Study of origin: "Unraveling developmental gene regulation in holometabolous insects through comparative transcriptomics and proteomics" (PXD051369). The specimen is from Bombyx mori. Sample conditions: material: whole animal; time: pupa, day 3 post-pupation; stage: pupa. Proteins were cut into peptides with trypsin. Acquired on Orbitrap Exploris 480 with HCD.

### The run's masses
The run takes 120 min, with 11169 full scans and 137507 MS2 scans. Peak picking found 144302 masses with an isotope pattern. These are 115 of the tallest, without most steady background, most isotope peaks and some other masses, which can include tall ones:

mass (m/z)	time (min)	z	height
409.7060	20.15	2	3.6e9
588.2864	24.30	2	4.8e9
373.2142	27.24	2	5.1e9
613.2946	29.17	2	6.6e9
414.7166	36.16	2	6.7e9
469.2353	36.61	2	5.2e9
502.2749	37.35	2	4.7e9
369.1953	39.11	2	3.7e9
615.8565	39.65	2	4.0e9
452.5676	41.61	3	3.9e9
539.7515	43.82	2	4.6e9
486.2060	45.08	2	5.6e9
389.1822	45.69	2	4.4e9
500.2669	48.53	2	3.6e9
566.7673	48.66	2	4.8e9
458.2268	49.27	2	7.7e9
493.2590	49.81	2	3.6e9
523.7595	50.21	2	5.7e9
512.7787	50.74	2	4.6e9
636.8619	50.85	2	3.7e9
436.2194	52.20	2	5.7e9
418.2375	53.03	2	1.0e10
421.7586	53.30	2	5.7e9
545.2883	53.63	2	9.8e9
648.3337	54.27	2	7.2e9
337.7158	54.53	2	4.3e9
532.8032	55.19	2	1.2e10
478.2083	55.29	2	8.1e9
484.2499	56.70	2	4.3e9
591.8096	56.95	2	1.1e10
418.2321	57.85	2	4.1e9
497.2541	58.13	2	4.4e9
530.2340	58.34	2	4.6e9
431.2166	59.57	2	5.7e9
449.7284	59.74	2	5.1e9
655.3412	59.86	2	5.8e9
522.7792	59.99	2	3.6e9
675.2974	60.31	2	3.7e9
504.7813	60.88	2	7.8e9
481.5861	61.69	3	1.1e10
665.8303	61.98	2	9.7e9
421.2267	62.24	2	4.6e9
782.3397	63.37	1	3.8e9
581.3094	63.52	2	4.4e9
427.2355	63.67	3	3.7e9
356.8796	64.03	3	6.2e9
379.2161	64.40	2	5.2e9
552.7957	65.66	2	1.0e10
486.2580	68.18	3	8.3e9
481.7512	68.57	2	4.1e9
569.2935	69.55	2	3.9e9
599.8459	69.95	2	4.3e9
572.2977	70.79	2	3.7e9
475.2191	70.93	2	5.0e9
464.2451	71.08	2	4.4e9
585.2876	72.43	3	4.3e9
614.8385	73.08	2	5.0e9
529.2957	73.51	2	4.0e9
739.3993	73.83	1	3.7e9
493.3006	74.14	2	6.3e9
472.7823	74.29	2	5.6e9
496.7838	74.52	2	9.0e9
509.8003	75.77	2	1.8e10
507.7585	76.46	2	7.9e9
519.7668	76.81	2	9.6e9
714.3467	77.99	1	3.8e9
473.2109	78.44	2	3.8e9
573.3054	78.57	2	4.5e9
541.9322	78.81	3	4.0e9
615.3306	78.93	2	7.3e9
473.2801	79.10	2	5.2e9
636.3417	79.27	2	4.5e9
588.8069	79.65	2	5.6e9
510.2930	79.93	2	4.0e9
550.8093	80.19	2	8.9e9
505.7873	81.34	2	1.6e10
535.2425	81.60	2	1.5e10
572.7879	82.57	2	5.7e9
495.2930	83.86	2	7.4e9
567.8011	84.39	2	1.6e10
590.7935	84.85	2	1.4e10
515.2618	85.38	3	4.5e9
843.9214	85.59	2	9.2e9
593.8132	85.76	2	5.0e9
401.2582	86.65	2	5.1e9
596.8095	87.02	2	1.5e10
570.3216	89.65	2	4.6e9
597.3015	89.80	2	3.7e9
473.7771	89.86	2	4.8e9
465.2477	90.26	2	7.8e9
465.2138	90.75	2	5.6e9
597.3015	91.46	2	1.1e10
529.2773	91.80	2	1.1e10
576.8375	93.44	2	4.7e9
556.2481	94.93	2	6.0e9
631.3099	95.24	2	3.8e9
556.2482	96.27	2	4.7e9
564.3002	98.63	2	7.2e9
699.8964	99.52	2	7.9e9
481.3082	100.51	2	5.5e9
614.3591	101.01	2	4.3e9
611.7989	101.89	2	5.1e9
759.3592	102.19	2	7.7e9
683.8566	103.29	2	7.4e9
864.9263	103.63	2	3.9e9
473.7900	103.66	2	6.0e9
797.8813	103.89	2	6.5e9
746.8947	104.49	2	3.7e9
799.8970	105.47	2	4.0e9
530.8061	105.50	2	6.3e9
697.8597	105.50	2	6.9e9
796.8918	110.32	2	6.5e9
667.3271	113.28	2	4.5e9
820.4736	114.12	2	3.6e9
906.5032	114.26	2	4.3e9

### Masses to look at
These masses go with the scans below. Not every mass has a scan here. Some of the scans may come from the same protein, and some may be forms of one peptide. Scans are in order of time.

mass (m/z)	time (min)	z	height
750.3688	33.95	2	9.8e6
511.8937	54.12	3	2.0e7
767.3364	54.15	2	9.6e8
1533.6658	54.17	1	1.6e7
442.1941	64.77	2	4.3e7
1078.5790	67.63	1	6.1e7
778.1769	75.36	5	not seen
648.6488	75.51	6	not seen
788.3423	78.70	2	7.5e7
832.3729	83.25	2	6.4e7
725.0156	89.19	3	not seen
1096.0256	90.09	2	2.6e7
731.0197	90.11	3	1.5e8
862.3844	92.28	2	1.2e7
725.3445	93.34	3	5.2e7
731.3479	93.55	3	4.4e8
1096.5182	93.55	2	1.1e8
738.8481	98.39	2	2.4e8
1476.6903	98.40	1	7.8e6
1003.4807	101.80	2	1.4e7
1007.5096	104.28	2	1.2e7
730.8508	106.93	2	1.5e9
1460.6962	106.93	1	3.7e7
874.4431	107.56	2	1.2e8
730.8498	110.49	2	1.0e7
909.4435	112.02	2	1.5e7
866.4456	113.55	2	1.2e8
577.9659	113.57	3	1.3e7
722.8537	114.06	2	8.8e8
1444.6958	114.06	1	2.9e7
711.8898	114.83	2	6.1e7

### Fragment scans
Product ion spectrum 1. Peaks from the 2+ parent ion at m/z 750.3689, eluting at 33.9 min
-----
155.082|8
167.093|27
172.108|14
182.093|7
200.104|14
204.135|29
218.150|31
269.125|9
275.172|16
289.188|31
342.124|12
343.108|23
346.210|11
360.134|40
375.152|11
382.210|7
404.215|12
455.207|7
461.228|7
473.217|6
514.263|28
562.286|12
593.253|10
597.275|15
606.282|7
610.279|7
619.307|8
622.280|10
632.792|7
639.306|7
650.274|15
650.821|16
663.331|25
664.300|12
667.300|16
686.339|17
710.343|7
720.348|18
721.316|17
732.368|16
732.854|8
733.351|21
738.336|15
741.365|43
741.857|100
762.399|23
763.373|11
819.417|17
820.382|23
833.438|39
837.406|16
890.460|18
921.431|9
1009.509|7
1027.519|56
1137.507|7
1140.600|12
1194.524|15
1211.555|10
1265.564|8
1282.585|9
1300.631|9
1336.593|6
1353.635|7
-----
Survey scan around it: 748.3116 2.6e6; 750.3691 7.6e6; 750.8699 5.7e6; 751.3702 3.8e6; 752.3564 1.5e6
Annotated peaks: 218.150 y2 | 289.188 y3 | 404.215 y4 | 562.286 y6 | 663.331 y7 | 762.399 y8 | 833.438 y9 | 1027.519 y10 | 514.263 y10++ | 1140.600 y11 | 1300.631 y12 | 650.821 y12++ | 686.339 y13++ | 200.104 b2 | 360.134 b3 | 473.217 b4 | 667.300 b5 | 738.336 b6 | 837.406 b7 | 1211.555 b11 | 606.282 b11++ | 1282.585 b12 | 1353.635 b13 | 1009.509 y10-H2O | 182.093 b2-H2O | 342.124 b3-H2O | 343.108 b3-NH3 | 455.207 b4-H2O | 650.274 b5-NH3 | 721.316 b6-NH3 | 820.382 b7-NH3 | 921.431 b8-NH3 | 1194.524 b11-NH3 | 597.275 b11-H2O++ | 1265.564 b12-NH3 | 632.792 b12-H2O++ | 1336.593 b13-NH3 | 172.108 a2 | 639.306 a5 | 710.343 a6 | 741.365 parent-H2O++ | 741.857 parent-NH3++ | 375.152 TGTD internal
Possible identities:
* QAC[Carbamidomethyl]IH[Carbamidomethyl]AVTGTDAAK: moderate

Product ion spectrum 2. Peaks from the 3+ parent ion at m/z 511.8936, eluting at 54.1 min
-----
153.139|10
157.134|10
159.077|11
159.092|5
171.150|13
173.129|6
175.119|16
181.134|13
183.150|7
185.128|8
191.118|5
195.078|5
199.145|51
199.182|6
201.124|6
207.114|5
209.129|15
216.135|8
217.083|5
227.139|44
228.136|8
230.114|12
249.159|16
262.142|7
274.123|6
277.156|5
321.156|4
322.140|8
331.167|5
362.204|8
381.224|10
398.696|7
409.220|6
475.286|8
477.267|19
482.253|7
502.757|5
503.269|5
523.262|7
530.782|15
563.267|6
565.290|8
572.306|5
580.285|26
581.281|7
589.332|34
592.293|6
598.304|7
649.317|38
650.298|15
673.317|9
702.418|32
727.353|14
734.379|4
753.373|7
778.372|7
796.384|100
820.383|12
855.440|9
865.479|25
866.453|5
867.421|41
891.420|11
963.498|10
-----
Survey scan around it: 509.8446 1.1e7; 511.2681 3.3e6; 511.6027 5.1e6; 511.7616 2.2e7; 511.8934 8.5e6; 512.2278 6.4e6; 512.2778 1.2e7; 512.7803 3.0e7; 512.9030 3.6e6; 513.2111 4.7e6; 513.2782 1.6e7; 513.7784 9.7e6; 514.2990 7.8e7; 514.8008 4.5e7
Annotated peaks: 175.119 y1 | 409.220 y3 | 523.262 y4 | 580.285 y5 | 727.353 y6 | 274.123 b2 | 321.156 y2-NH3
Possible identities:
* IC[Carbamidomethyl]TSESEFGNAYR: strong

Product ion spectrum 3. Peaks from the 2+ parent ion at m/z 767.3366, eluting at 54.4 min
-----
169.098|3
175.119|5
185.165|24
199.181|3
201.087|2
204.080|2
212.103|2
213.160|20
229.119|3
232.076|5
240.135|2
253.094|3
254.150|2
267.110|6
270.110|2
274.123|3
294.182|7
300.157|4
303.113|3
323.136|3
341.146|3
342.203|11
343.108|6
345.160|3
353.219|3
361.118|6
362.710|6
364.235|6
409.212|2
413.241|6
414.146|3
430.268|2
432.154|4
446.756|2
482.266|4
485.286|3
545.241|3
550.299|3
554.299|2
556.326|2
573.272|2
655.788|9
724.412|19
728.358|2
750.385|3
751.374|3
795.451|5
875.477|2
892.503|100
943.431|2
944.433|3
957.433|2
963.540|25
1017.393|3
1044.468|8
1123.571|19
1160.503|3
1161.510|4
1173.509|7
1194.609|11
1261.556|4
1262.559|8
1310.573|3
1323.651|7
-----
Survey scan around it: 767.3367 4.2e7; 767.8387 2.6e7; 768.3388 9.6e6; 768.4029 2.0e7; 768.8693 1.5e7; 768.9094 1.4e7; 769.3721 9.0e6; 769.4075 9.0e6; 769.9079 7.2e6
The same neutral mass as scan 2, in a different charge state and at about the same time. The peaks in common include scan 2's b2, y1 and y3.
Annotated peaks: 175.119 y1 | 409.212 y3 | 943.431 y8 | 274.123 b2
Possible identities:
* IC[Carbamidomethyl]TSESEFGNAYR: strong

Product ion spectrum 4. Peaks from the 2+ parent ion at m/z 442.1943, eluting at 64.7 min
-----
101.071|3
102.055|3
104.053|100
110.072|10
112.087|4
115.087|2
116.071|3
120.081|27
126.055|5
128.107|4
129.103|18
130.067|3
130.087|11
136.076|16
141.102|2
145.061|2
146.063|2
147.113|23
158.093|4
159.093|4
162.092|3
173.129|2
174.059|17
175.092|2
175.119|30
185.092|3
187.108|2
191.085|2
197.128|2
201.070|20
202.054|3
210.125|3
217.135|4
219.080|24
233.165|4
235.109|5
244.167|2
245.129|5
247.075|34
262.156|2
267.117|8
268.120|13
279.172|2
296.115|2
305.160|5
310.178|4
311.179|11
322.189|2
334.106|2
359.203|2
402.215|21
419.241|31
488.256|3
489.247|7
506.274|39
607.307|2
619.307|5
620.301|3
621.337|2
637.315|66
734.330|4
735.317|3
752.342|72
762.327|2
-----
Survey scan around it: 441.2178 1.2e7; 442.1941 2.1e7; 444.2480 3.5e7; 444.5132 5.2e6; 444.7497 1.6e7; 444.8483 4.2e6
Annotated peaks: 175.119 y1 | 322.189 y2 | 419.241 y3 | 506.274 y4 | 637.315 y5 | 752.342 y6 | 247.075 b2 | 158.093 y1-NH3 | 305.160 y2-NH3 | 402.215 y3-NH3 | 489.247 y4-NH3 | 245.129 y4-NH3++ | 619.307 y5-H2O | 734.330 y6-H2O | 735.317 y6-NH3 | 219.080 a2 | 185.092 SP internal | 334.106 DMS internal | 104.053 imm M | 112.087 imm R-NH3 | 120.081 imm F
Possible identities:
* MDMSPFR: very strong

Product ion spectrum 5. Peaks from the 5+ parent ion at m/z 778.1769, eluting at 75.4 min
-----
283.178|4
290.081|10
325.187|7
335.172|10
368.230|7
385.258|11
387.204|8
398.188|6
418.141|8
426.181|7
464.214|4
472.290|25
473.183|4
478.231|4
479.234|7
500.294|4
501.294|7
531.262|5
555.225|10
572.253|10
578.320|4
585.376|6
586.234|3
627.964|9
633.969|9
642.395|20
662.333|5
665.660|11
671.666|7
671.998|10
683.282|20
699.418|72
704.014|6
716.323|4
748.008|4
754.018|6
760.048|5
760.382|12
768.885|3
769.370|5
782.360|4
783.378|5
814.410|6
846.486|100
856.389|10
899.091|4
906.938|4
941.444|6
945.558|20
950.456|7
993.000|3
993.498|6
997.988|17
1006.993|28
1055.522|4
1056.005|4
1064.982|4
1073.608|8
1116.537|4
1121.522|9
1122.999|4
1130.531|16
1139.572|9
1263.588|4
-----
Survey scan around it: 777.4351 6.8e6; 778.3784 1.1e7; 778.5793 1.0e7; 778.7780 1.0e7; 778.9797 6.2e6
Annotated peaks: 385.258 y3 | 472.290 y4 | 585.376 y5 | 642.395 y6 | 699.418 y7 | 846.486 y8 | 945.558 y9 | 1073.608 y10 | 473.183 b4 | 572.253 b5 | 716.323 b19+++ | 1130.531 b20++ | 754.018 b20+++ | 368.230 y3-NH3 | 555.225 b5-NH3 | 683.282 b6-NH3 | 1064.982 b19-H2O++ | 1121.522 b20-H2O++ | 290.081 C[Carbamidomethyl]E internal | 325.187 PQV internal | 418.141 C[Carbamidomethyl]EQ internal | 426.181 PPAC[Carbamidomethyl] internal | 586.234 PAC[Carbamidomethyl]EQ internal
Possible identities:
* SC[Carbamidomethyl]PQVQAPEHSHHQLHDASLPPAC[Carbamidomethyl]EQVFGGISPLR: strong

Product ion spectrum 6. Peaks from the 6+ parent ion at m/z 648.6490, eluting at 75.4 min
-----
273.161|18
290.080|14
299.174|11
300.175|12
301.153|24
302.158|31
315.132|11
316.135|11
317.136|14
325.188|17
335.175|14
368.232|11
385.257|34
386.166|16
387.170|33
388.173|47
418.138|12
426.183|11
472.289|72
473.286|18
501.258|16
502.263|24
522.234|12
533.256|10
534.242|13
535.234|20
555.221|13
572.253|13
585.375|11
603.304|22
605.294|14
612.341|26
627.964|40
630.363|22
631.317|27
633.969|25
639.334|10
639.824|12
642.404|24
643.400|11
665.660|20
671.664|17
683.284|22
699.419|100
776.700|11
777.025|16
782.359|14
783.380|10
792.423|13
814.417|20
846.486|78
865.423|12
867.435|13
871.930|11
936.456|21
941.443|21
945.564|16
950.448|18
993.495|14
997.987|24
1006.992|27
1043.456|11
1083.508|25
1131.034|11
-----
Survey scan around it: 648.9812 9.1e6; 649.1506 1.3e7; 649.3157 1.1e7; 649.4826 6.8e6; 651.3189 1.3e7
Same neutral mass as scan 5, at another charge and at about the same time. The peaks in common include that scan's b5, y3, y4, y5, y6, y7, y8 and y9.
Annotated peaks: 385.257 y3 | 472.289 y4 | 585.375 y5 | 642.404 y6 | 699.419 y7 | 846.486 y8 | 945.564 y9 | 473.286 y9++ | 814.417 y15++ | 572.253 b5 | 368.232 y3-NH3 | 555.221 b5-NH3 | 683.284 b6-NH3 | 317.136 a3 | 299.174 VQA internal | 325.188 PQV internal | 426.183 PPAC[Carbamidomethyl] internal
Possible identities:
* SC[Carbamidomethyl]PQVQAPEHSHHQLHDASLPPAC[Carbamidomethyl]EQVFGGISPLR: strong

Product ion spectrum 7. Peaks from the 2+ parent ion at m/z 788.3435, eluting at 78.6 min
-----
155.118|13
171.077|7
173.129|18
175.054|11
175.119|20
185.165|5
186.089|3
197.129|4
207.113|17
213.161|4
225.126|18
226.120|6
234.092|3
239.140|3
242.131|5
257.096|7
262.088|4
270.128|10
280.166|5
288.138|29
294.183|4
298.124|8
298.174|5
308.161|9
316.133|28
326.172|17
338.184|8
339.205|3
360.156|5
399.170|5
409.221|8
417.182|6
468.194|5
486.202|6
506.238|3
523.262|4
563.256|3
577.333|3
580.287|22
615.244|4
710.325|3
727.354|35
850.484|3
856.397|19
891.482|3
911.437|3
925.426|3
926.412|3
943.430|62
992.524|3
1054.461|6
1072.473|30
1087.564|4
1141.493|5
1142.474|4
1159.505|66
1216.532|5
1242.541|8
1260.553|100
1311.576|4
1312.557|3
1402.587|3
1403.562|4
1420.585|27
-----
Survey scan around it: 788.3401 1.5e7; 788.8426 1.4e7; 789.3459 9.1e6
Compared with scan 2, this peptide measures about 42.01 Da heavier. Recurring here: that scan's y1, y3, y4, y5 and y6. Shifted by that mass: that scan's b2 to 316.133.
Annotated peaks: 175.119 y1 | 338.184 y2 | 409.221 y3 | 523.262 y4 | 580.287 y5 | 727.354 y6 | 856.397 y7 | 943.430 y8 | 1072.473 y9 | 1159.505 y10 | 1260.553 y11 | 1420.585 y12 | 316.133 b2 | 417.182 b3 | 506.238 y4-NH3 | 563.256 y5-NH3 | 710.325 y6-NH3 | 925.426 y8-H2O | 1054.461 y9-H2O | 1141.493 y10-H2O | 1142.474 y10-NH3 | 1242.541 y11-H2O | 1403.562 y12-NH3 | 298.124 b2-H2O | 399.170 b3-H2O | 486.202 b4-H2O | 615.244 b5-H2O | 288.138 a2 | 186.089 NA internal | 234.092 C[Carbamidomethyl]T-CO internal | 262.088 C[Carbamidomethyl]T internal
Possible identities:
* [Acetyl]-IC[Carbamidomethyl]TSESEFGNAYR: moderate

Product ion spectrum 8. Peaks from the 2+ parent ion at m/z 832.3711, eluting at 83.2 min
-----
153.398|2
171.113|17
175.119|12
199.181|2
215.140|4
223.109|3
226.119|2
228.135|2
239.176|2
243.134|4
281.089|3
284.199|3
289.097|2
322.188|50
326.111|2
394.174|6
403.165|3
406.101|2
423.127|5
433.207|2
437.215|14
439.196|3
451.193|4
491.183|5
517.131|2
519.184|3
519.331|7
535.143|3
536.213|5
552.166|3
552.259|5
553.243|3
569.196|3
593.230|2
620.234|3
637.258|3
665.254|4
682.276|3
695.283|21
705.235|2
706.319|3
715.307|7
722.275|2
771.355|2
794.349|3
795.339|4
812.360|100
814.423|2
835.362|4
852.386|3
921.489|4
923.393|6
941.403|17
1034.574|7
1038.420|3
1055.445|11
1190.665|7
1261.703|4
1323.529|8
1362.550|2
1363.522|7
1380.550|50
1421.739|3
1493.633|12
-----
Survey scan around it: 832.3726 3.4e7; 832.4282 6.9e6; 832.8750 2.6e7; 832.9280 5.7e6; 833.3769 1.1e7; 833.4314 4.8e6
Annotated peaks: 175.119 y1 | 322.188 y2 | 437.215 y3 | 715.307 y5 | 812.360 y6 | 941.403 y7 | 1055.445 y8 | 1323.529 y11 | 1380.550 y12 | 1493.633 y13 | 171.113 b2 | 284.199 b3 | 852.386 b9 | 794.349 y6-H2O | 795.339 y6-NH3 | 923.393 y7-H2O | 1038.420 y8-NH3 | 1362.550 y12-H2O | 1363.522 y12-NH3 | 706.319 b8-NH3 | 835.362 b9-NH3 | 326.111 GD[Dehydrated]GN internal
Possible identities:
* GLLGD[Dehydrated]GNNEPYDDFR: strong

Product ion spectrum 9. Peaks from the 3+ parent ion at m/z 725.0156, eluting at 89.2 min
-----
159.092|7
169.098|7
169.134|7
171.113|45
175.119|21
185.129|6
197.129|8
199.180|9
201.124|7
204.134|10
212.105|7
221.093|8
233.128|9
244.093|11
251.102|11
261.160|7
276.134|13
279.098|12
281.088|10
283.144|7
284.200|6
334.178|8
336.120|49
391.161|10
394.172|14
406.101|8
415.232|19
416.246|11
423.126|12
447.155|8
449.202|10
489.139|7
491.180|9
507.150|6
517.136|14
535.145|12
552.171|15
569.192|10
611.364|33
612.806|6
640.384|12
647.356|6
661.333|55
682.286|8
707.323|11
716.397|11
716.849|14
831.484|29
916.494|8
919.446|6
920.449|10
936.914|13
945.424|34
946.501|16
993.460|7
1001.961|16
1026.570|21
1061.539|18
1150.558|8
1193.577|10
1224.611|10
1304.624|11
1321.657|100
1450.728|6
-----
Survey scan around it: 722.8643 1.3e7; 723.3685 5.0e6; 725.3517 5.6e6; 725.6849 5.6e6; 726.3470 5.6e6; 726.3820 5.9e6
Compared with scan 8, the neutral mass is about 509.30 Da heavier. Shared peaks include that scan's b2 and b3. Moved by the same mass: scan 8's y2 to 831.484 (y7 here), y3 to 946.501 (y8 here), y5 to 1224.611 (y10 here), y6 to 1321.657 (y11 here).
Annotated peaks: 204.134 y2 | 415.232 y4 | 831.484 y7 | 416.246 y7++ | 946.501 y8 | 1061.539 y9 | 1224.611 y10 | 612.806 y10++ | 1321.657 y11 | 661.333 y11++ | 716.849 y12++ | 945.424 y17++ | 1001.961 y18++ | 171.113 b2 | 284.200 b3 | 1304.624 y11-NH3 | 936.914 y17-NH3++ | 993.460 y18-NH3++ | 212.105 PN internal | 251.102 YD-CO internal | 279.098 YD internal | 491.180 PYDD internal
Possible identities:
* GLLGDGNNE[Dehydrated]PYDDFRLPNGK: moderate
* GLLGD[Dehydrated]GNNEPYDDFRLPNGK: very weak
The peaks do not settle the modification site.

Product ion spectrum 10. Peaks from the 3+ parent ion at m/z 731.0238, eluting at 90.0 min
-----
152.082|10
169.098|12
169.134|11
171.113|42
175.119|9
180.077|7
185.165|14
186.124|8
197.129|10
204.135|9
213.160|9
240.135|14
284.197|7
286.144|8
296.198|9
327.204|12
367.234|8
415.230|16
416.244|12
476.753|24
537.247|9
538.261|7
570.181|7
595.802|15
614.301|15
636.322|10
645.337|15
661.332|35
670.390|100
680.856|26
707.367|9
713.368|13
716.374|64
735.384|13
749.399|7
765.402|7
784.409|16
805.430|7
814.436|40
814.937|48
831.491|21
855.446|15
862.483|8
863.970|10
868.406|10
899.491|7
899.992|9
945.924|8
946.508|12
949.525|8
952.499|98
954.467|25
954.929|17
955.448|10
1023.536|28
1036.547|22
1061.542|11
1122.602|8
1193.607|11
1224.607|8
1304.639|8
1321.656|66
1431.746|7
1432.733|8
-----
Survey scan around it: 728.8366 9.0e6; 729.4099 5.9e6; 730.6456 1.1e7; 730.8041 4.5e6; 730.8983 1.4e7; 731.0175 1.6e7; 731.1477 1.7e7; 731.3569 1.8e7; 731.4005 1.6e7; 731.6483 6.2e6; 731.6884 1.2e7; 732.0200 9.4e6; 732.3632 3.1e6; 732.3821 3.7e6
Annotated peaks: 204.135 y2 | 415.230 y4 | 831.491 y7 | 416.244 y7++ | 946.508 y8 | 1061.542 y9 | 1224.607 y10 | 1321.656 y11 | 661.332 y11++ | 868.406 y15++ | 171.113 b2 | 284.197 b3 | 186.124 y2-H2O | 1304.639 y11-NH3 | 945.924 y17-NH3++
Possible identities:
* GLLGDGNNEPYDDFRLPNGK: strong

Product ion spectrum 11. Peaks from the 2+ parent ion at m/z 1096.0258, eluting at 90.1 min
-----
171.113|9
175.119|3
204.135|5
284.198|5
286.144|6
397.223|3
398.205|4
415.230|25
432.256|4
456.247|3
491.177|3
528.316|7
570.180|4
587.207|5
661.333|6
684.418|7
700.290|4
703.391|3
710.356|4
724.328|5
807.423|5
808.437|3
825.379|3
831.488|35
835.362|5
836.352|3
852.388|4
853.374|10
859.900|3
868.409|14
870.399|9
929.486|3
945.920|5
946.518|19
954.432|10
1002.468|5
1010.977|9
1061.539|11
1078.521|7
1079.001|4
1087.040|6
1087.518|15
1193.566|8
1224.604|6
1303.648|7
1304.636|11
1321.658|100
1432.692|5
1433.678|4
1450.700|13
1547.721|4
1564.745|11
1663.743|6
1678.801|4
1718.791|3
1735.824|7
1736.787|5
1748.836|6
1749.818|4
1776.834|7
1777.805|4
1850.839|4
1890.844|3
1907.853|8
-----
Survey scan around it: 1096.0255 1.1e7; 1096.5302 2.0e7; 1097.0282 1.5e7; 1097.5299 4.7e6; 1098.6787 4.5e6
Same neutral mass as scan 10, in a different charge state and at about the same time. Shared peaks include that scan's y4, y7, y8, y9, y10, y11, y11++ and y15++.
Annotated peaks: 204.135 y2 | 415.230 y4 | 528.316 y5 | 684.418 y6 | 831.488 y7 | 946.518 y8 | 1061.539 y9 | 1224.604 y10 | 1321.658 y11 | 661.333 y11++ | 1450.700 y12 | 1564.745 y13 | 1678.801 y14 | 1735.824 y15 | 868.409 y15++ | 1850.839 y16 | 1907.853 y17 | 954.432 y17++ | 1010.977 y18++ | 171.113 b2 | 284.198 b3 | 456.247 b5 | 870.399 b9 | 1663.743 b15 | 1776.834 b16 | 397.223 y4-H2O | 398.205 y4-NH3 | 929.486 y8-NH3 | 1303.648 y11-H2O | 1304.636 y11-NH3 | 1432.692 y12-H2O | 1433.678 y12-NH3 | 1547.721 y13-NH3 | 1718.791 y15-NH3 | 859.900 y15-NH3++ | 1890.844 y17-NH3 | 945.920 y17-NH3++ | 1002.468 y18-NH3++ | 724.328 b8-NH3 | 852.388 b9-H2O | 853.374 b9-NH3 | 1748.836 a16 | 1087.518 parent-NH3++ | 491.177 PYDD internal
Possible identities:
* GLLGDGNNEPYDDFRLPNGK: very strong

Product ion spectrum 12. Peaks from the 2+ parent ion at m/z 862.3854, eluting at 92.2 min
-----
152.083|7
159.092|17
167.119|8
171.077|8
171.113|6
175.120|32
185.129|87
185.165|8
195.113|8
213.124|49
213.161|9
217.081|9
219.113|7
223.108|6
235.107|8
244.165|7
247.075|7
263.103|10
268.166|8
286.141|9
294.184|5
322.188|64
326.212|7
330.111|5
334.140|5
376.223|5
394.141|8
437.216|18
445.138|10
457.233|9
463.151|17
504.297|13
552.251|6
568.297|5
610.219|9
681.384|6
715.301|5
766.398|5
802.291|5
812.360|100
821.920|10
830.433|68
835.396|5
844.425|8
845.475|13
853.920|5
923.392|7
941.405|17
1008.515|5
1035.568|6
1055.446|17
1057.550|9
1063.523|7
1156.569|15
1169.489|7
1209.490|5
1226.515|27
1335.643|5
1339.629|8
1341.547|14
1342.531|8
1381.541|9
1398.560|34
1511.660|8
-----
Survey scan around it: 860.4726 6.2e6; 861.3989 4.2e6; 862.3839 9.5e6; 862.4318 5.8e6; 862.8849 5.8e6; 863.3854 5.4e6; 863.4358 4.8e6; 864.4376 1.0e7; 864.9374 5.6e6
Relative to scan 8, the neutral mass is about 60.03 Da heavier. The peaks in common include scan 8's y1, y2, y3, y5, y6, y7 and y8.
Annotated peaks: 175.120 y1 | 322.188 y2 | 437.216 y3 | 715.301 y5 | 812.360 y6 | 941.405 y7 | 1055.446 y8 | 1169.489 y9 | 1226.515 y10 | 1341.547 y11 | 1398.560 y12 | 213.124 b2 | 326.212 b3 | 923.392 y7-H2O | 1209.490 y10-NH3 | 1381.541 y12-NH3 | 195.113 b2-H2O | 185.129 a2 | 171.113 LG internal | 235.107 DF-CO internal | 263.103 DF internal | 286.141 LGD internal
Possible identities:
* [Acetyl]-GLLGDGNNEPYDDFR: strong

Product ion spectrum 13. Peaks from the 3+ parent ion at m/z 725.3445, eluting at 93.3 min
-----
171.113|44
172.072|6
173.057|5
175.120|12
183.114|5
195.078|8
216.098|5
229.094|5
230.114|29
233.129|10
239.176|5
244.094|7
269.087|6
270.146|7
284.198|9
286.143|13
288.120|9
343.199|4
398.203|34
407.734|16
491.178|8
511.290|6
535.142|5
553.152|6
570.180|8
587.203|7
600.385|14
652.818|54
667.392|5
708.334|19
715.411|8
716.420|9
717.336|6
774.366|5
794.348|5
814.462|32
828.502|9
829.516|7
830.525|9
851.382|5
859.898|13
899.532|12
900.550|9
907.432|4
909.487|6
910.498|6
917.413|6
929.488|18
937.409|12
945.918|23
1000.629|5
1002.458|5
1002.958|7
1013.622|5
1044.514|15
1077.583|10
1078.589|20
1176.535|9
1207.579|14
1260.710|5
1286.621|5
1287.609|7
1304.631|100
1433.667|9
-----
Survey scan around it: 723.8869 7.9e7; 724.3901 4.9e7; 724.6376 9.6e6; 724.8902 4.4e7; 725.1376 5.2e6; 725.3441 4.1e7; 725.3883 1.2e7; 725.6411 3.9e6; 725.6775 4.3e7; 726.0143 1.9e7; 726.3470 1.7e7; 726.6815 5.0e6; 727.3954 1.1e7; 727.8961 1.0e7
Against scan 11, the neutral mass is about 17.03 Da lighter. Shared peaks include that scan's b2 and b3. Moved by the same mass: that scan's y4 to 398.203, y5 to 511.290, y6 to 667.392, y7 to 814.462, y8 to 929.488.
Annotated peaks: 398.203 y4 | 511.290 y5 | 667.392 y6 | 814.462 y7 | 407.734 y7++ | 929.488 y8 | 1044.514 y9 | 1207.579 y10 | 1304.631 y11 | 652.818 y11++ | 1433.667 y12 | 717.336 y12++ | 774.366 y13++ | 859.898 y15++ | 917.413 y16++ | 945.918 y17++ | 1002.458 y18++ | 171.113 b2 | 284.198 b3 | 1286.621 y11-H2O | 1287.609 y11-NH3 | 708.334 y12-H2O++ | 851.382 y15-NH3++ | 937.409 y17-NH3++ | 172.072 GN internal | 173.057 GD internal | 195.078 PN[Ammonia-loss] internal | 216.098 NE-CO internal | 229.094 NN internal | 244.094 NE internal | 286.143 LGD internal | 491.178 PYDD internal | 794.348 PYDDFR internal | 1002.958 y18++ isotope
Possible identities:
* GLLGDGNNEPYDDFRLPN[Ammonia-loss]GK: moderate

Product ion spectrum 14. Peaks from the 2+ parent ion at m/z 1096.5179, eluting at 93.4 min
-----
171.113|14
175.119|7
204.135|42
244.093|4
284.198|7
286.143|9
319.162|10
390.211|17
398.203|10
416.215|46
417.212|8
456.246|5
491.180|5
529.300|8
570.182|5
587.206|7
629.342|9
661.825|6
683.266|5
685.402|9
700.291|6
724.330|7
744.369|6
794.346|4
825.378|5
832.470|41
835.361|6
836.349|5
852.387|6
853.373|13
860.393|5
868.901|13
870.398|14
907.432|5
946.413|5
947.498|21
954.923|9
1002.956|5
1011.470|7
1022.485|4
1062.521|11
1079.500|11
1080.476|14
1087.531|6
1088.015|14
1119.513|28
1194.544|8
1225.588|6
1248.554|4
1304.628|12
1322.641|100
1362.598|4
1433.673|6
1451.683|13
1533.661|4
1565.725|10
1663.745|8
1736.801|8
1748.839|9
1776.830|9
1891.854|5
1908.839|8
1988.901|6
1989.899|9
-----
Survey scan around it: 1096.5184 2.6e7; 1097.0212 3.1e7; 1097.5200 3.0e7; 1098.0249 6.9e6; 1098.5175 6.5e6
Relative to scan 10, this peptide measures about 0.97 Da heavier. Shared peaks include scan 10's b2, b3 and y2. Shifted by that mass: scan 10's y7 to 832.470, y8 to 947.498, y9 to 1062.521, y10 to 1225.588, y11 to 1322.641.
Annotated peaks: 204.135 y2 | 319.162 y3 | 416.215 y4 | 529.300 y5 | 685.402 y6 | 832.470 y7 | 947.498 y8 | 1062.521 y9 | 1225.588 y10 | 1322.641 y11 | 661.825 y11++ | 1451.683 y12 | 1565.725 y13 | 1736.801 y15 | 868.901 y15++ | 1908.839 y17 | 954.923 y17++ | 1011.470 y18++ | 171.113 b2 | 284.198 b3 | 456.246 b5 | 870.398 b9 | 1663.745 b15 | 1776.830 b16 | 1988.901 b18 | 398.203 y4-H2O | 1304.628 y11-H2O | 1433.673 y12-H2O | 860.393 y15-NH3++ | 946.413 y17-NH3++ | 1002.956 y18-NH3++ | 724.330 b8-NH3 | 852.387 b9-H2O | 853.373 b9-NH3 | 1748.839 a16 | 1088.015 parent-NH3++ | 244.093 NE internal | 286.143 LGD internal | 491.180 PYDD internal | 794.346 PYDDFR internal | 1989.899 b18 isotope
Possible identities:
* GLLGDGNNEPYDDFRLPN[Deamidated]GK: very strong

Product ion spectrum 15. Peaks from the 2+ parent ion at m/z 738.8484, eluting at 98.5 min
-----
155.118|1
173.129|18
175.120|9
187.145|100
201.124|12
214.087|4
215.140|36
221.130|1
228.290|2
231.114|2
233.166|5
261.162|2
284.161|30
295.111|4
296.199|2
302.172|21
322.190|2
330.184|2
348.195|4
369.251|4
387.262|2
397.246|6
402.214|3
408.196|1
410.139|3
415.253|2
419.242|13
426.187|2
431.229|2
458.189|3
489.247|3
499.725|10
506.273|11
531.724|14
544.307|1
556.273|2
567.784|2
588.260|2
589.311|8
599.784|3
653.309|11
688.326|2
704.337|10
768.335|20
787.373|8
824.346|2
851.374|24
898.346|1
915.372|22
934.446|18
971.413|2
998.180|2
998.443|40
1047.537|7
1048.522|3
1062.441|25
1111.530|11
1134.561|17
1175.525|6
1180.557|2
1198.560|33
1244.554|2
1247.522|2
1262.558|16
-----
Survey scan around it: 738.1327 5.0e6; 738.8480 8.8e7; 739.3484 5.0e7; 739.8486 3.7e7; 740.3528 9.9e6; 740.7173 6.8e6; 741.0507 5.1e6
Compared with scan 4, the neutral mass is about 593.31 Da heavier. Recurring here: that scan's y1, y2, y3 and y4.
Annotated peaks: 175.120 y1 | 322.190 y2 | 419.242 y3 | 506.273 y4 | 653.309 y5 | 768.335 y6 | 915.372 y7 | 458.189 y7++ | 1062.441 y8 | 531.724 y8++ | 1175.525 y9 | 588.260 y9++ | 1262.558 y10 | 688.326 y11++ | 215.140 b2 | 302.172 b3 | 415.253 b4 | 402.214 y3-NH3 | 489.247 y4-NH3 | 589.311 y5-CH4SO | 704.337 y6-CH4SO | 851.374 y7-CH4SO | 898.346 y7-NH3 | 998.443 y8-CH4SO | 499.725 y8-CH4SO++ | 1111.530 y9-CH4SO | 1198.560 y10-CH4SO | 1244.554 y10-H2O | 284.161 b3-H2O | 397.246 b4-H2O | 187.145 a2 | 387.262 a4 | 173.129 LS-CO internal | 201.124 LS internal | 233.166 LF-CO internal | 261.162 LF internal | 295.111 FM[Oxidation] internal | 330.184 SLF-H2O internal | 348.195 SLF internal | 408.196 LFM[Oxidation] internal | 410.139 FM[Oxidation]D internal
Possible identities:
* TLSLFM[Oxidation]DM[Oxidation]SPFR: very strong

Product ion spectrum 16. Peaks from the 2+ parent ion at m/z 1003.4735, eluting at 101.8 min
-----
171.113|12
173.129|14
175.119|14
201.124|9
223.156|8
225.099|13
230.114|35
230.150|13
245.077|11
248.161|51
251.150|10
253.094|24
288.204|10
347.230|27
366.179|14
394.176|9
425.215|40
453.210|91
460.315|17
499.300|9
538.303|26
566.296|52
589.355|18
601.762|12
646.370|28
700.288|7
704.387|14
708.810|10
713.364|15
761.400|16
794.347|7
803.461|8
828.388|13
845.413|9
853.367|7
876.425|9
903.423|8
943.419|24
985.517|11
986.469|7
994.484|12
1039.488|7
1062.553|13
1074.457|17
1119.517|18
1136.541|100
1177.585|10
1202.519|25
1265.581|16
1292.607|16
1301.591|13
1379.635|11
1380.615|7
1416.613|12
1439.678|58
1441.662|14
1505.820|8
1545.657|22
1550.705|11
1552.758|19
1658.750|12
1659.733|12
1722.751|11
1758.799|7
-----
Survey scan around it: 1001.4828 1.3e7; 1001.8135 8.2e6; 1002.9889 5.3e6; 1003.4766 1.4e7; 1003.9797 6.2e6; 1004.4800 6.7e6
Compared with scan 11, this peptide measures about 185.10 Da lighter. The peaks in common include that scan's b2. Shifted by that mass: that scan's y6 to 499.300 (y4 here), y7 to 646.370 (y5 here), y8 to 761.400 (y6 here), y9 to 876.425 (y7 here), y10 to 1039.488 (y8 here).
Annotated peaks: 230.114 y2 | 499.300 y4 | 646.370 y5 | 761.400 y6 | 876.425 y7 | 1039.488 y8 | 1136.541 y9 | 1265.581 y10 | 1379.635 y11 | 1550.705 y13 | 1722.751 y15 | 171.113 b2 | 1119.517 y9-NH3 | 853.367 b9-NH3 | 794.347 PYDDFR internal
Possible identities:
* GLLGDGNNEPYDDFRLPN: strong

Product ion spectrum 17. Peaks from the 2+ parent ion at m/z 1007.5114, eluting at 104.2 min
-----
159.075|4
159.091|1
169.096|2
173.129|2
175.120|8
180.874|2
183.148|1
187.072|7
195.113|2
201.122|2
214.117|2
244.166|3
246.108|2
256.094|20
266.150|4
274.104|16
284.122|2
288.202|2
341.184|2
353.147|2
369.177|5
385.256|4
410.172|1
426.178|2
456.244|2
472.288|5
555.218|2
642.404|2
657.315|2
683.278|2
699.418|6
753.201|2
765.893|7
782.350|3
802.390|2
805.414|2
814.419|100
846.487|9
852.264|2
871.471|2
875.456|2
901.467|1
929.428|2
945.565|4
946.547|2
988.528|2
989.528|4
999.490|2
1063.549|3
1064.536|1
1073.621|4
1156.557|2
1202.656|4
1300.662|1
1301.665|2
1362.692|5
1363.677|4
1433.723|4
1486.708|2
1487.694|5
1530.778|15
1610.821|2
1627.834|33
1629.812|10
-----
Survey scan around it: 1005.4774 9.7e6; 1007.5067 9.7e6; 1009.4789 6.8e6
Compared with scan 5, this peptide measures about 1872.84 Da lighter. Shared peaks include scan 5's y3, y4, y7, y8, y9 and y10.
Annotated peaks: 175.120 y1 | 288.202 y2 | 385.256 y3 | 472.288 y4 | 699.418 y7 | 846.487 y8 | 945.565 y9 | 1073.621 y10 | 1202.656 y11 | 1362.692 y12 | 1433.723 y13 | 1530.778 y14 | 765.893 y14++ | 1627.834 y15 | 814.419 y15++ | 187.072 b2 | 274.104 b3 | 1610.821 y15-NH3 | 805.414 y15-H2O++ | 256.094 b3-H2O | 369.177 b4-H2O | 159.075 a2 | 246.108 a3 | 169.096 PA internal | 173.129 SL-CO internal | 195.113 PP internal | 201.122 SL internal | 266.150 PPA internal
Possible identities:
* DASLPPAC[Carbamidomethyl]EQVFGGISPLR: very strong

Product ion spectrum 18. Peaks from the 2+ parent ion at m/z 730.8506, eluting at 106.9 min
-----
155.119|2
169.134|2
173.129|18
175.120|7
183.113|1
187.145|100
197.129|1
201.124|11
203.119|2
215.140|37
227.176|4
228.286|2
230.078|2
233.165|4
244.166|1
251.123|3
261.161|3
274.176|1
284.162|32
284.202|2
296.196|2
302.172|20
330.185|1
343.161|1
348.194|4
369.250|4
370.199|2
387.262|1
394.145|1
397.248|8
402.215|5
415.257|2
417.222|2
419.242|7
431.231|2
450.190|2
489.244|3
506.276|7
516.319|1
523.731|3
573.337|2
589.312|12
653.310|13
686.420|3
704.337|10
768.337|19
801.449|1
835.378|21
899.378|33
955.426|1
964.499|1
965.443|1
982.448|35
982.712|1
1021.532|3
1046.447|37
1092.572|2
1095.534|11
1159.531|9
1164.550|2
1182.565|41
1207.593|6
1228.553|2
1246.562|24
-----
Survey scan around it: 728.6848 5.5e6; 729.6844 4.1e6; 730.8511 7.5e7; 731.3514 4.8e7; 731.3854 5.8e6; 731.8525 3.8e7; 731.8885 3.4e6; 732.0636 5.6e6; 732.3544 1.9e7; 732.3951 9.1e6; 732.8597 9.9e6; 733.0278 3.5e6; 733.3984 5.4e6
Compared with scan 15, this peptide measures about 16.00 Da lighter. The peaks in common include that scan's b2, b3, b4, y1, y3, y4, y5 and y6. Shifted by that mass, divided by the ion's charge: that scan's y7 to 899.378, y7++ to 450.190, y8 to 1046.447, y8++ to 523.731, y9 to 1159.531.
Annotated peaks: 175.120 y1 | 419.242 y3 | 506.276 y4 | 653.310 y5 | 768.337 y6 | 899.378 y7 | 450.190 y7++ | 1046.447 y8 | 523.731 y8++ | 1159.531 y9 | 1246.562 y10 | 215.140 b2 | 302.172 b3 | 415.257 b4 | 955.426 b8 | 402.215 y3-NH3 | 489.244 y4-NH3 | 589.312 y5-CH4SO | 704.337 y6-CH4SO | 835.378 y7-CH4SO | 982.448 y8-CH4SO | 1095.534 y9-CH4SO | 1182.565 y10-CH4SO | 1228.553 y10-H2O | 197.129 b2-H2O | 284.162 b3-H2O | 397.248 b4-H2O | 187.145 a2 | 274.176 a3 | 387.262 a4 | 173.129 LS-CO internal | 183.113 LS-H2O internal | 201.124 LS internal | 233.165 LF-CO internal | 261.161 LF internal | 330.185 SLF-H2O internal | 348.194 SLF internal | 394.145 FMD internal
Possible identities:
* TLSLFMDM[Oxidation]SPFR: very strong

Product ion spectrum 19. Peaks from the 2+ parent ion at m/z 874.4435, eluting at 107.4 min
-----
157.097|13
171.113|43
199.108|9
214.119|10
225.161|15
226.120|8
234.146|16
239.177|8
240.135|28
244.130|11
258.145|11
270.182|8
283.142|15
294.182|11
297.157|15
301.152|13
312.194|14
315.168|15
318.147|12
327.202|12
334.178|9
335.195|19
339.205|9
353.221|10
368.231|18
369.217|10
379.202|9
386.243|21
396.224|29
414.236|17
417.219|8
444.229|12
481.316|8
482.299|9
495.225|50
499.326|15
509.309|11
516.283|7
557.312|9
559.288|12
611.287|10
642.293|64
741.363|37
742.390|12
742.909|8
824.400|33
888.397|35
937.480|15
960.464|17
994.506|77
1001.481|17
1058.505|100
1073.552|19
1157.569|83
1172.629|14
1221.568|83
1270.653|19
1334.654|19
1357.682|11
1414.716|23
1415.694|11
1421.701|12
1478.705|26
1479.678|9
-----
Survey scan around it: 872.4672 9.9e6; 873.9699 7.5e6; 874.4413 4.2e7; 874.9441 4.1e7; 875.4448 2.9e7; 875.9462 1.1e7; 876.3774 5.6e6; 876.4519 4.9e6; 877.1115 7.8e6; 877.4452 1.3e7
Annotated peaks: 234.146 y2 | 335.195 y3 | 495.225 y4 | 642.293 y5 | 741.363 y6 | 888.397 y7 | 1001.481 y8 | 1058.505 y9 | 1221.568 y10 | 611.287 y10++ | 1334.654 y11 | 1478.705 y13 | 171.113 b2 | 270.182 b3 | 327.202 b4 | 414.236 b5 | 824.400 y7-CH4SO | 937.480 y8-CH4SO | 994.506 y9-CH4SO | 1157.569 y10-CH4SO | 1270.653 y11-CH4SO | 1357.682 y12-CH4SO | 1414.716 y13-CH4SO | 396.224 b5-H2O | 509.309 b6-H2O | 386.243 a5 | 157.097 GV internal | 214.119 GVG internal | 226.120 VGS-H2O internal | 240.135 GSL-H2O internal | 244.130 VGS internal | 258.145 GSL internal | 301.152 GVGS internal | 318.147 GLM[Oxidation] internal | 334.178 LYG internal | 417.219 GLM[Oxidation]V internal
Possible identities:
* IGVGSLYGLM[Oxidation]VFC[Carbamidomethyl]TSK: very strong

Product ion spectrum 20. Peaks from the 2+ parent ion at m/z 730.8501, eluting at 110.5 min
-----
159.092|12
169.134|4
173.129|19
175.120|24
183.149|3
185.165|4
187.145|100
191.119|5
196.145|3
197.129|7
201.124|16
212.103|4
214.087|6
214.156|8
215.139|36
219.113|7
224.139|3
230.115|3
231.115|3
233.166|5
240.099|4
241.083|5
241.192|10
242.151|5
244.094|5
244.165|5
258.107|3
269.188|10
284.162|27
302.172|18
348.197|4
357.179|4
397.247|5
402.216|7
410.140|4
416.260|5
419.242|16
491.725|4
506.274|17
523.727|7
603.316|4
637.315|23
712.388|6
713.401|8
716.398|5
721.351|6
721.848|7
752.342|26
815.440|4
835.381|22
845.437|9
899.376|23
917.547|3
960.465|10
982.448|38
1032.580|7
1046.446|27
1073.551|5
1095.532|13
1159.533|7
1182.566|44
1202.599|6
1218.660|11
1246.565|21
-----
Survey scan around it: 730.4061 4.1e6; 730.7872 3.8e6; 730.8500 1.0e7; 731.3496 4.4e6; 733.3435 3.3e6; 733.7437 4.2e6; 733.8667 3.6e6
The same precursor as scan 18, but 4 min later. A modification may sit on another residue here, which would move the fragments between the two sites. The peaks in common include that scan's y1, y3, y4, y7, y8, y8++, y9 and y10.
Annotated peaks: 175.120 y1 | 419.242 y3 | 506.274 y4 | 637.315 y5 | 752.342 y6 | 899.376 y7 | 1046.446 y8 | 523.727 y8++ | 1159.533 y9 | 1246.565 y10 | 215.139 b2 | 302.172 b3 | 402.216 y3-NH3 | 835.381 y7-CH4SO | 982.448 y8-CH4SO | 491.725 y8-CH4SO++ | 1095.532 y9-CH4SO | 1182.566 y10-CH4SO | 197.129 b2-H2O | 284.162 b3-H2O | 397.247 b4-H2O | 187.145 a2 | 721.848 parent-H2O++ | 173.129 LS-CO internal | 201.124 LS internal | 410.140 FM[Oxidation]D internal
Possible identities:
* TLSLFM[Oxidation]DMSPFR: very strong

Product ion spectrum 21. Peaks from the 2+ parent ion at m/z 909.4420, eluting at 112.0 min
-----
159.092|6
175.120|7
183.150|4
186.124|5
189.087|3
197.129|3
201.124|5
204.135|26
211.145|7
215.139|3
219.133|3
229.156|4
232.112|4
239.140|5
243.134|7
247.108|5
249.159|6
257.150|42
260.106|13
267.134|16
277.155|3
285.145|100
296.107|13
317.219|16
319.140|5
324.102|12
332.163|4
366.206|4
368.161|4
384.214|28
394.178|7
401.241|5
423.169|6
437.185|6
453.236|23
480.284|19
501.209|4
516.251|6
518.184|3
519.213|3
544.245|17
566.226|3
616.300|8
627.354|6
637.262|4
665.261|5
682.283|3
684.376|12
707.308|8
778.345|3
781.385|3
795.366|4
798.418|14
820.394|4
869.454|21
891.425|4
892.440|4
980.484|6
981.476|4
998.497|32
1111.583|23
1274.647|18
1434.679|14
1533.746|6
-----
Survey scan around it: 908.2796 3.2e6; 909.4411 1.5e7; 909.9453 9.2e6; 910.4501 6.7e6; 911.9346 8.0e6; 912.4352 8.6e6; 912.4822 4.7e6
Annotated peaks: 204.135 y2 | 317.219 y3 | 480.284 y4 | 627.354 y5 | 684.376 y6 | 798.418 y7 | 869.454 y8 | 998.497 y9 | 1111.583 y10 | 1274.647 y11 | 1434.679 y12 | 1533.746 y13 | 285.145 b2 | 384.214 b3 | 544.245 b4 | 707.308 b5 | 820.394 b6 | 186.124 y2-H2O | 781.385 y7-NH3 | 980.484 y9-H2O | 981.476 y9-NH3 | 267.134 b2-H2O | 366.206 b3-H2O | 257.150 a2 | 516.251 a4 | 215.139 IE-CO internal | 232.112 VC[Carbamidomethyl]-CO internal | 243.134 IE internal | 249.159 YI-CO internal | 260.106 VC[Carbamidomethyl] internal | 277.155 YI internal | 296.107 C[Carbamidomethyl]Y-CO internal | 319.140 NGF internal | 324.102 C[Carbamidomethyl]Y internal | 368.161 GFY internal | 423.169 VC[Carbamidomethyl]Y internal | 437.185 C[Carbamidomethyl]YI internal | 566.226 C[Carbamidomethyl]YIE internal
Possible identities:
* [Acetyl]-LEVC[Carbamidomethyl]YIEANGFYLGK: strong

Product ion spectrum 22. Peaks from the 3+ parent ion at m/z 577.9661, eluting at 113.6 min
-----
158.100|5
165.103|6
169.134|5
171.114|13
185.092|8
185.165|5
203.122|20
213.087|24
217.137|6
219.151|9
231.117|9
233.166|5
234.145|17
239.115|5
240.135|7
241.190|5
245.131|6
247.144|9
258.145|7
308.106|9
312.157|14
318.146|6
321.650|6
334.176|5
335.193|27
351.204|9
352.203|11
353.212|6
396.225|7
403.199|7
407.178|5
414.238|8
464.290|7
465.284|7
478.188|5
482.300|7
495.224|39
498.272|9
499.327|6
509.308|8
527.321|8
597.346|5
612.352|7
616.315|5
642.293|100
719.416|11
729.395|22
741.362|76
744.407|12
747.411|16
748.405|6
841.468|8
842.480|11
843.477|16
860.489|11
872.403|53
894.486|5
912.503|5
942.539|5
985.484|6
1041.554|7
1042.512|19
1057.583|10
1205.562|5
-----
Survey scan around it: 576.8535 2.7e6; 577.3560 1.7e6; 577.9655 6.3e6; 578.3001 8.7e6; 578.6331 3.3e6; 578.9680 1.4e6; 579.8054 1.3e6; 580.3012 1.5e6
Relative to scan 19, the neutral mass is about 16.00 Da lighter. Shared peaks include that scan's b2, b5, y2, y3, y4, y5 and y6. Moved by the same mass: scan 19's y7 to 872.403, y8 to 985.484, y9 to 1042.512, y10 to 1205.562.
Annotated peaks: 234.145 y2 | 335.193 y3 | 495.224 y4 | 642.293 y5 | 321.650 y5++ | 741.362 y6 | 872.403 y7 | 985.484 y8 | 1042.512 y9 | 1205.562 y10 | 171.114 b2 | 414.238 b5 | 527.321 b6 | 747.411 b8 | 860.489 b9 | 396.225 b5-H2O | 509.308 b6-H2O | 729.395 b8-H2O | 842.480 b9-H2O | 499.327 a6 | 719.416 a8 | 203.122 MV-CO internal | 217.137 LM-CO internal | 219.151 VF-CO internal | 231.117 MV internal | 240.135 GSL-H2O internal | 245.131 LM internal | 247.144 VF internal | 258.145 GSL internal | 308.106 FC[Carbamidomethyl] internal | 334.176 LYG internal | 407.178 VFC[Carbamidomethyl] internal
Possible identities:
* IGVGSLYGLMVFC[Carbamidomethyl]TSK: very strong

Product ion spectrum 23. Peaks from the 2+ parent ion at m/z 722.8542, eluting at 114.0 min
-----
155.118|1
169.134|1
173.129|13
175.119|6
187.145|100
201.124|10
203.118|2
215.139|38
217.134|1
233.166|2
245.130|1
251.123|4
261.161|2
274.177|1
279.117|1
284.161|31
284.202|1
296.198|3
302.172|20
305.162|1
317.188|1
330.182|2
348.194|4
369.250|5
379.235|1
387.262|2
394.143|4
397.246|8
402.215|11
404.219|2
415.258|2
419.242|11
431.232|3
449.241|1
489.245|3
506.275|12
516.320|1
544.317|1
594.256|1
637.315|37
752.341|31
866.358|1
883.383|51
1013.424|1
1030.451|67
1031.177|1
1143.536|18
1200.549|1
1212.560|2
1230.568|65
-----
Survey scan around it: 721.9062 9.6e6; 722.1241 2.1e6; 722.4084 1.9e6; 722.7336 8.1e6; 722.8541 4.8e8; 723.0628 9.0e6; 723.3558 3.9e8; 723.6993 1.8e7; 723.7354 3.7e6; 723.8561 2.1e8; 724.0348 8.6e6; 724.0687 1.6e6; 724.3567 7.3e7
Relative to scan 20, this peptide measures about 15.99 Da lighter. The peaks in common include scan 20's b2, b3, y1, y3, y4, y5 and y6. Shifted by that mass: scan 20's y7 to 883.383, y8 to 1030.451, y9 to 1143.536, y10 to 1230.568.
Annotated peaks: 175.119 y1 | 419.242 y3 | 506.275 y4 | 637.315 y5 | 752.341 y6 | 883.383 y7 | 1030.451 y8 | 1143.536 y9 | 1230.568 y10 | 215.139 b2 | 302.172 b3 | 415.258 b4 | 305.162 y2-NH3 | 402.215 y3-NH3 | 489.245 y4-NH3 | 866.358 y7-NH3 | 1013.424 y8-NH3 | 1212.560 y10-H2O | 284.161 b3-H2O | 397.246 b4-H2O | 544.317 b5-H2O | 187.145 a2 | 274.177 a3 | 387.262 a4 | 173.129 LS-CO internal | 201.124 LS internal | 217.134 PF-CO internal | 233.166 LF-CO internal | 245.130 PF internal | 251.123 FM-CO internal | 261.161 LF internal | 279.117 FM internal | 330.182 SLF-H2O internal | 348.194 SLF internal | 394.143 FMD internal
Possible identities:
* TLSLFMDMSPFR: very strong

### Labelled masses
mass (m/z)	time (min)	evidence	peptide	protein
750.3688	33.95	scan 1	QAC[Carbamidomethyl]IH[Carbamidomethyl]AVTGTDAAK (uncertain)	Apolipophorins (A0A8R2AHC4), if the peptide is right
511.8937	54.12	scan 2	IC[Carbamidomethyl]TSESEFGNAYR	Apolipophorins (A0A8R2AHC4)
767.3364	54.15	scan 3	IC[Carbamidomethyl]TSESEFGNAYR	Apolipophorins (A0A8R2AHC4)
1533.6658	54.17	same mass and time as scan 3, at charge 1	IC[Carbamidomethyl]TSESEFGNAYR	Apolipophorins (A0A8R2AHC4)
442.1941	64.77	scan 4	MDMSPFR	Apolipophorins (A0A8R2AHC4)
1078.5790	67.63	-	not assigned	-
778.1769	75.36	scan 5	SC[Carbamidomethyl]PQVQAPEHSHHQLHDASLPPAC[Carbamidomethyl]EQVFGGISPLR	Apolipophorins (A0A8R2AHC4)
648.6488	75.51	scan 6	SC[Carbamidomethyl]PQVQAPEHSHHQLHDASLPPAC[Carbamidomethyl]EQVFGGISPLR	Apolipophorins (A0A8R2AHC4)
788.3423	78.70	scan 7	[Acetyl]-IC[Carbamidomethyl]TSESEFGNAYR (uncertain)	Apolipophorins (A0A8R2AHC4), if the peptide is right
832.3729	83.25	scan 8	GLLGD[Dehydrated]GNNEPYDDFR	Apolipophorins (A0A8R2AHC4)
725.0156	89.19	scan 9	GLLGDGNNE[Dehydrated]PYDDFRLPNGK (site uncertain)	Apolipophorins (A0A8R2AHC4)
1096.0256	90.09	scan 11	GLLGDGNNEPYDDFRLPNGK	Apolipophorins (A0A8R2AHC4)
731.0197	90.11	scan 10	GLLGDGNNEPYDDFRLPNGK	Apolipophorins (A0A8R2AHC4)
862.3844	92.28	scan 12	[Acetyl]-GLLGDGNNEPYDDFR	Apolipophorins (A0A8R2AHC4)
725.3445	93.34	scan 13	GLLGDGNNEPYDDFRLPN[Ammonia-loss]GK (uncertain)	Apolipophorins (A0A8R2AHC4), if the peptide is right
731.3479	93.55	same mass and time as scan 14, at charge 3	GLLGDGNNEPYDDFRLPN[Deamidated]GK	Apolipophorins (A0A8R2AHC4)
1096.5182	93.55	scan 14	GLLGDGNNEPYDDFRLPN[Deamidated]GK	Apolipophorins (A0A8R2AHC4)
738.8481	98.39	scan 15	TLSLFM[Oxidation]DM[Oxidation]SPFR	Apolipophorins (A0A8R2AHC4)
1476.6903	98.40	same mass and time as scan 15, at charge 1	TLSLFM[Oxidation]DM[Oxidation]SPFR	Apolipophorins (A0A8R2AHC4)
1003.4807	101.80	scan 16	GLLGDGNNEPYDDFRLPN	Apolipophorins (A0A8R2AHC4)
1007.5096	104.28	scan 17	DASLPPAC[Carbamidomethyl]EQVFGGISPLR	Apolipophorins (A0A8R2AHC4)
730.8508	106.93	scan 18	TLSLFMDM[Oxidation]SPFR	Apolipophorins (A0A8R2AHC4)
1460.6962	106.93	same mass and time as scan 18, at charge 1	TLSLFMDM[Oxidation]SPFR	Apolipophorins (A0A8R2AHC4)
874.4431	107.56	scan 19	IGVGSLYGLM[Oxidation]VFC[Carbamidomethyl]TSK	Apolipophorins (A0A8R2AHC4)
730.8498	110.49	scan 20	TLSLFM[Oxidation]DMSPFR	Apolipophorins (A0A8R2AHC4)
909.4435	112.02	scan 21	[Acetyl]-LEVC[Carbamidomethyl]YIEANGFYLGK	Apolipophorins (A0A8R2AHC4)
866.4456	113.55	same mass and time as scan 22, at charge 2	IGVGSLYGLMVFC[Carbamidomethyl]TSK	Apolipophorins (A0A8R2AHC4)
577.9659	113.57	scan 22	IGVGSLYGLMVFC[Carbamidomethyl]TSK	Apolipophorins (A0A8R2AHC4)
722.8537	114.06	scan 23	TLSLFMDMSPFR	Apolipophorins (A0A8R2AHC4)
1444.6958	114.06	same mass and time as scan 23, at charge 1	TLSLFMDMSPFR	Apolipophorins (A0A8R2AHC4)
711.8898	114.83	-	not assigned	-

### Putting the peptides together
- Scans 2, 3, 4, 5, 6, 8, 9, 10, 11, 12, 14, 15, 16, 17, 18, 19, 20, 21, 22 and 23: 10 peptides of Apolipophorins (A0A8R2AHC4). These scans cover residues 2839-2869, 2872-2904 and 2908-2954 of its 3317 residues. Scans 1, 7 and 13 may belong here too.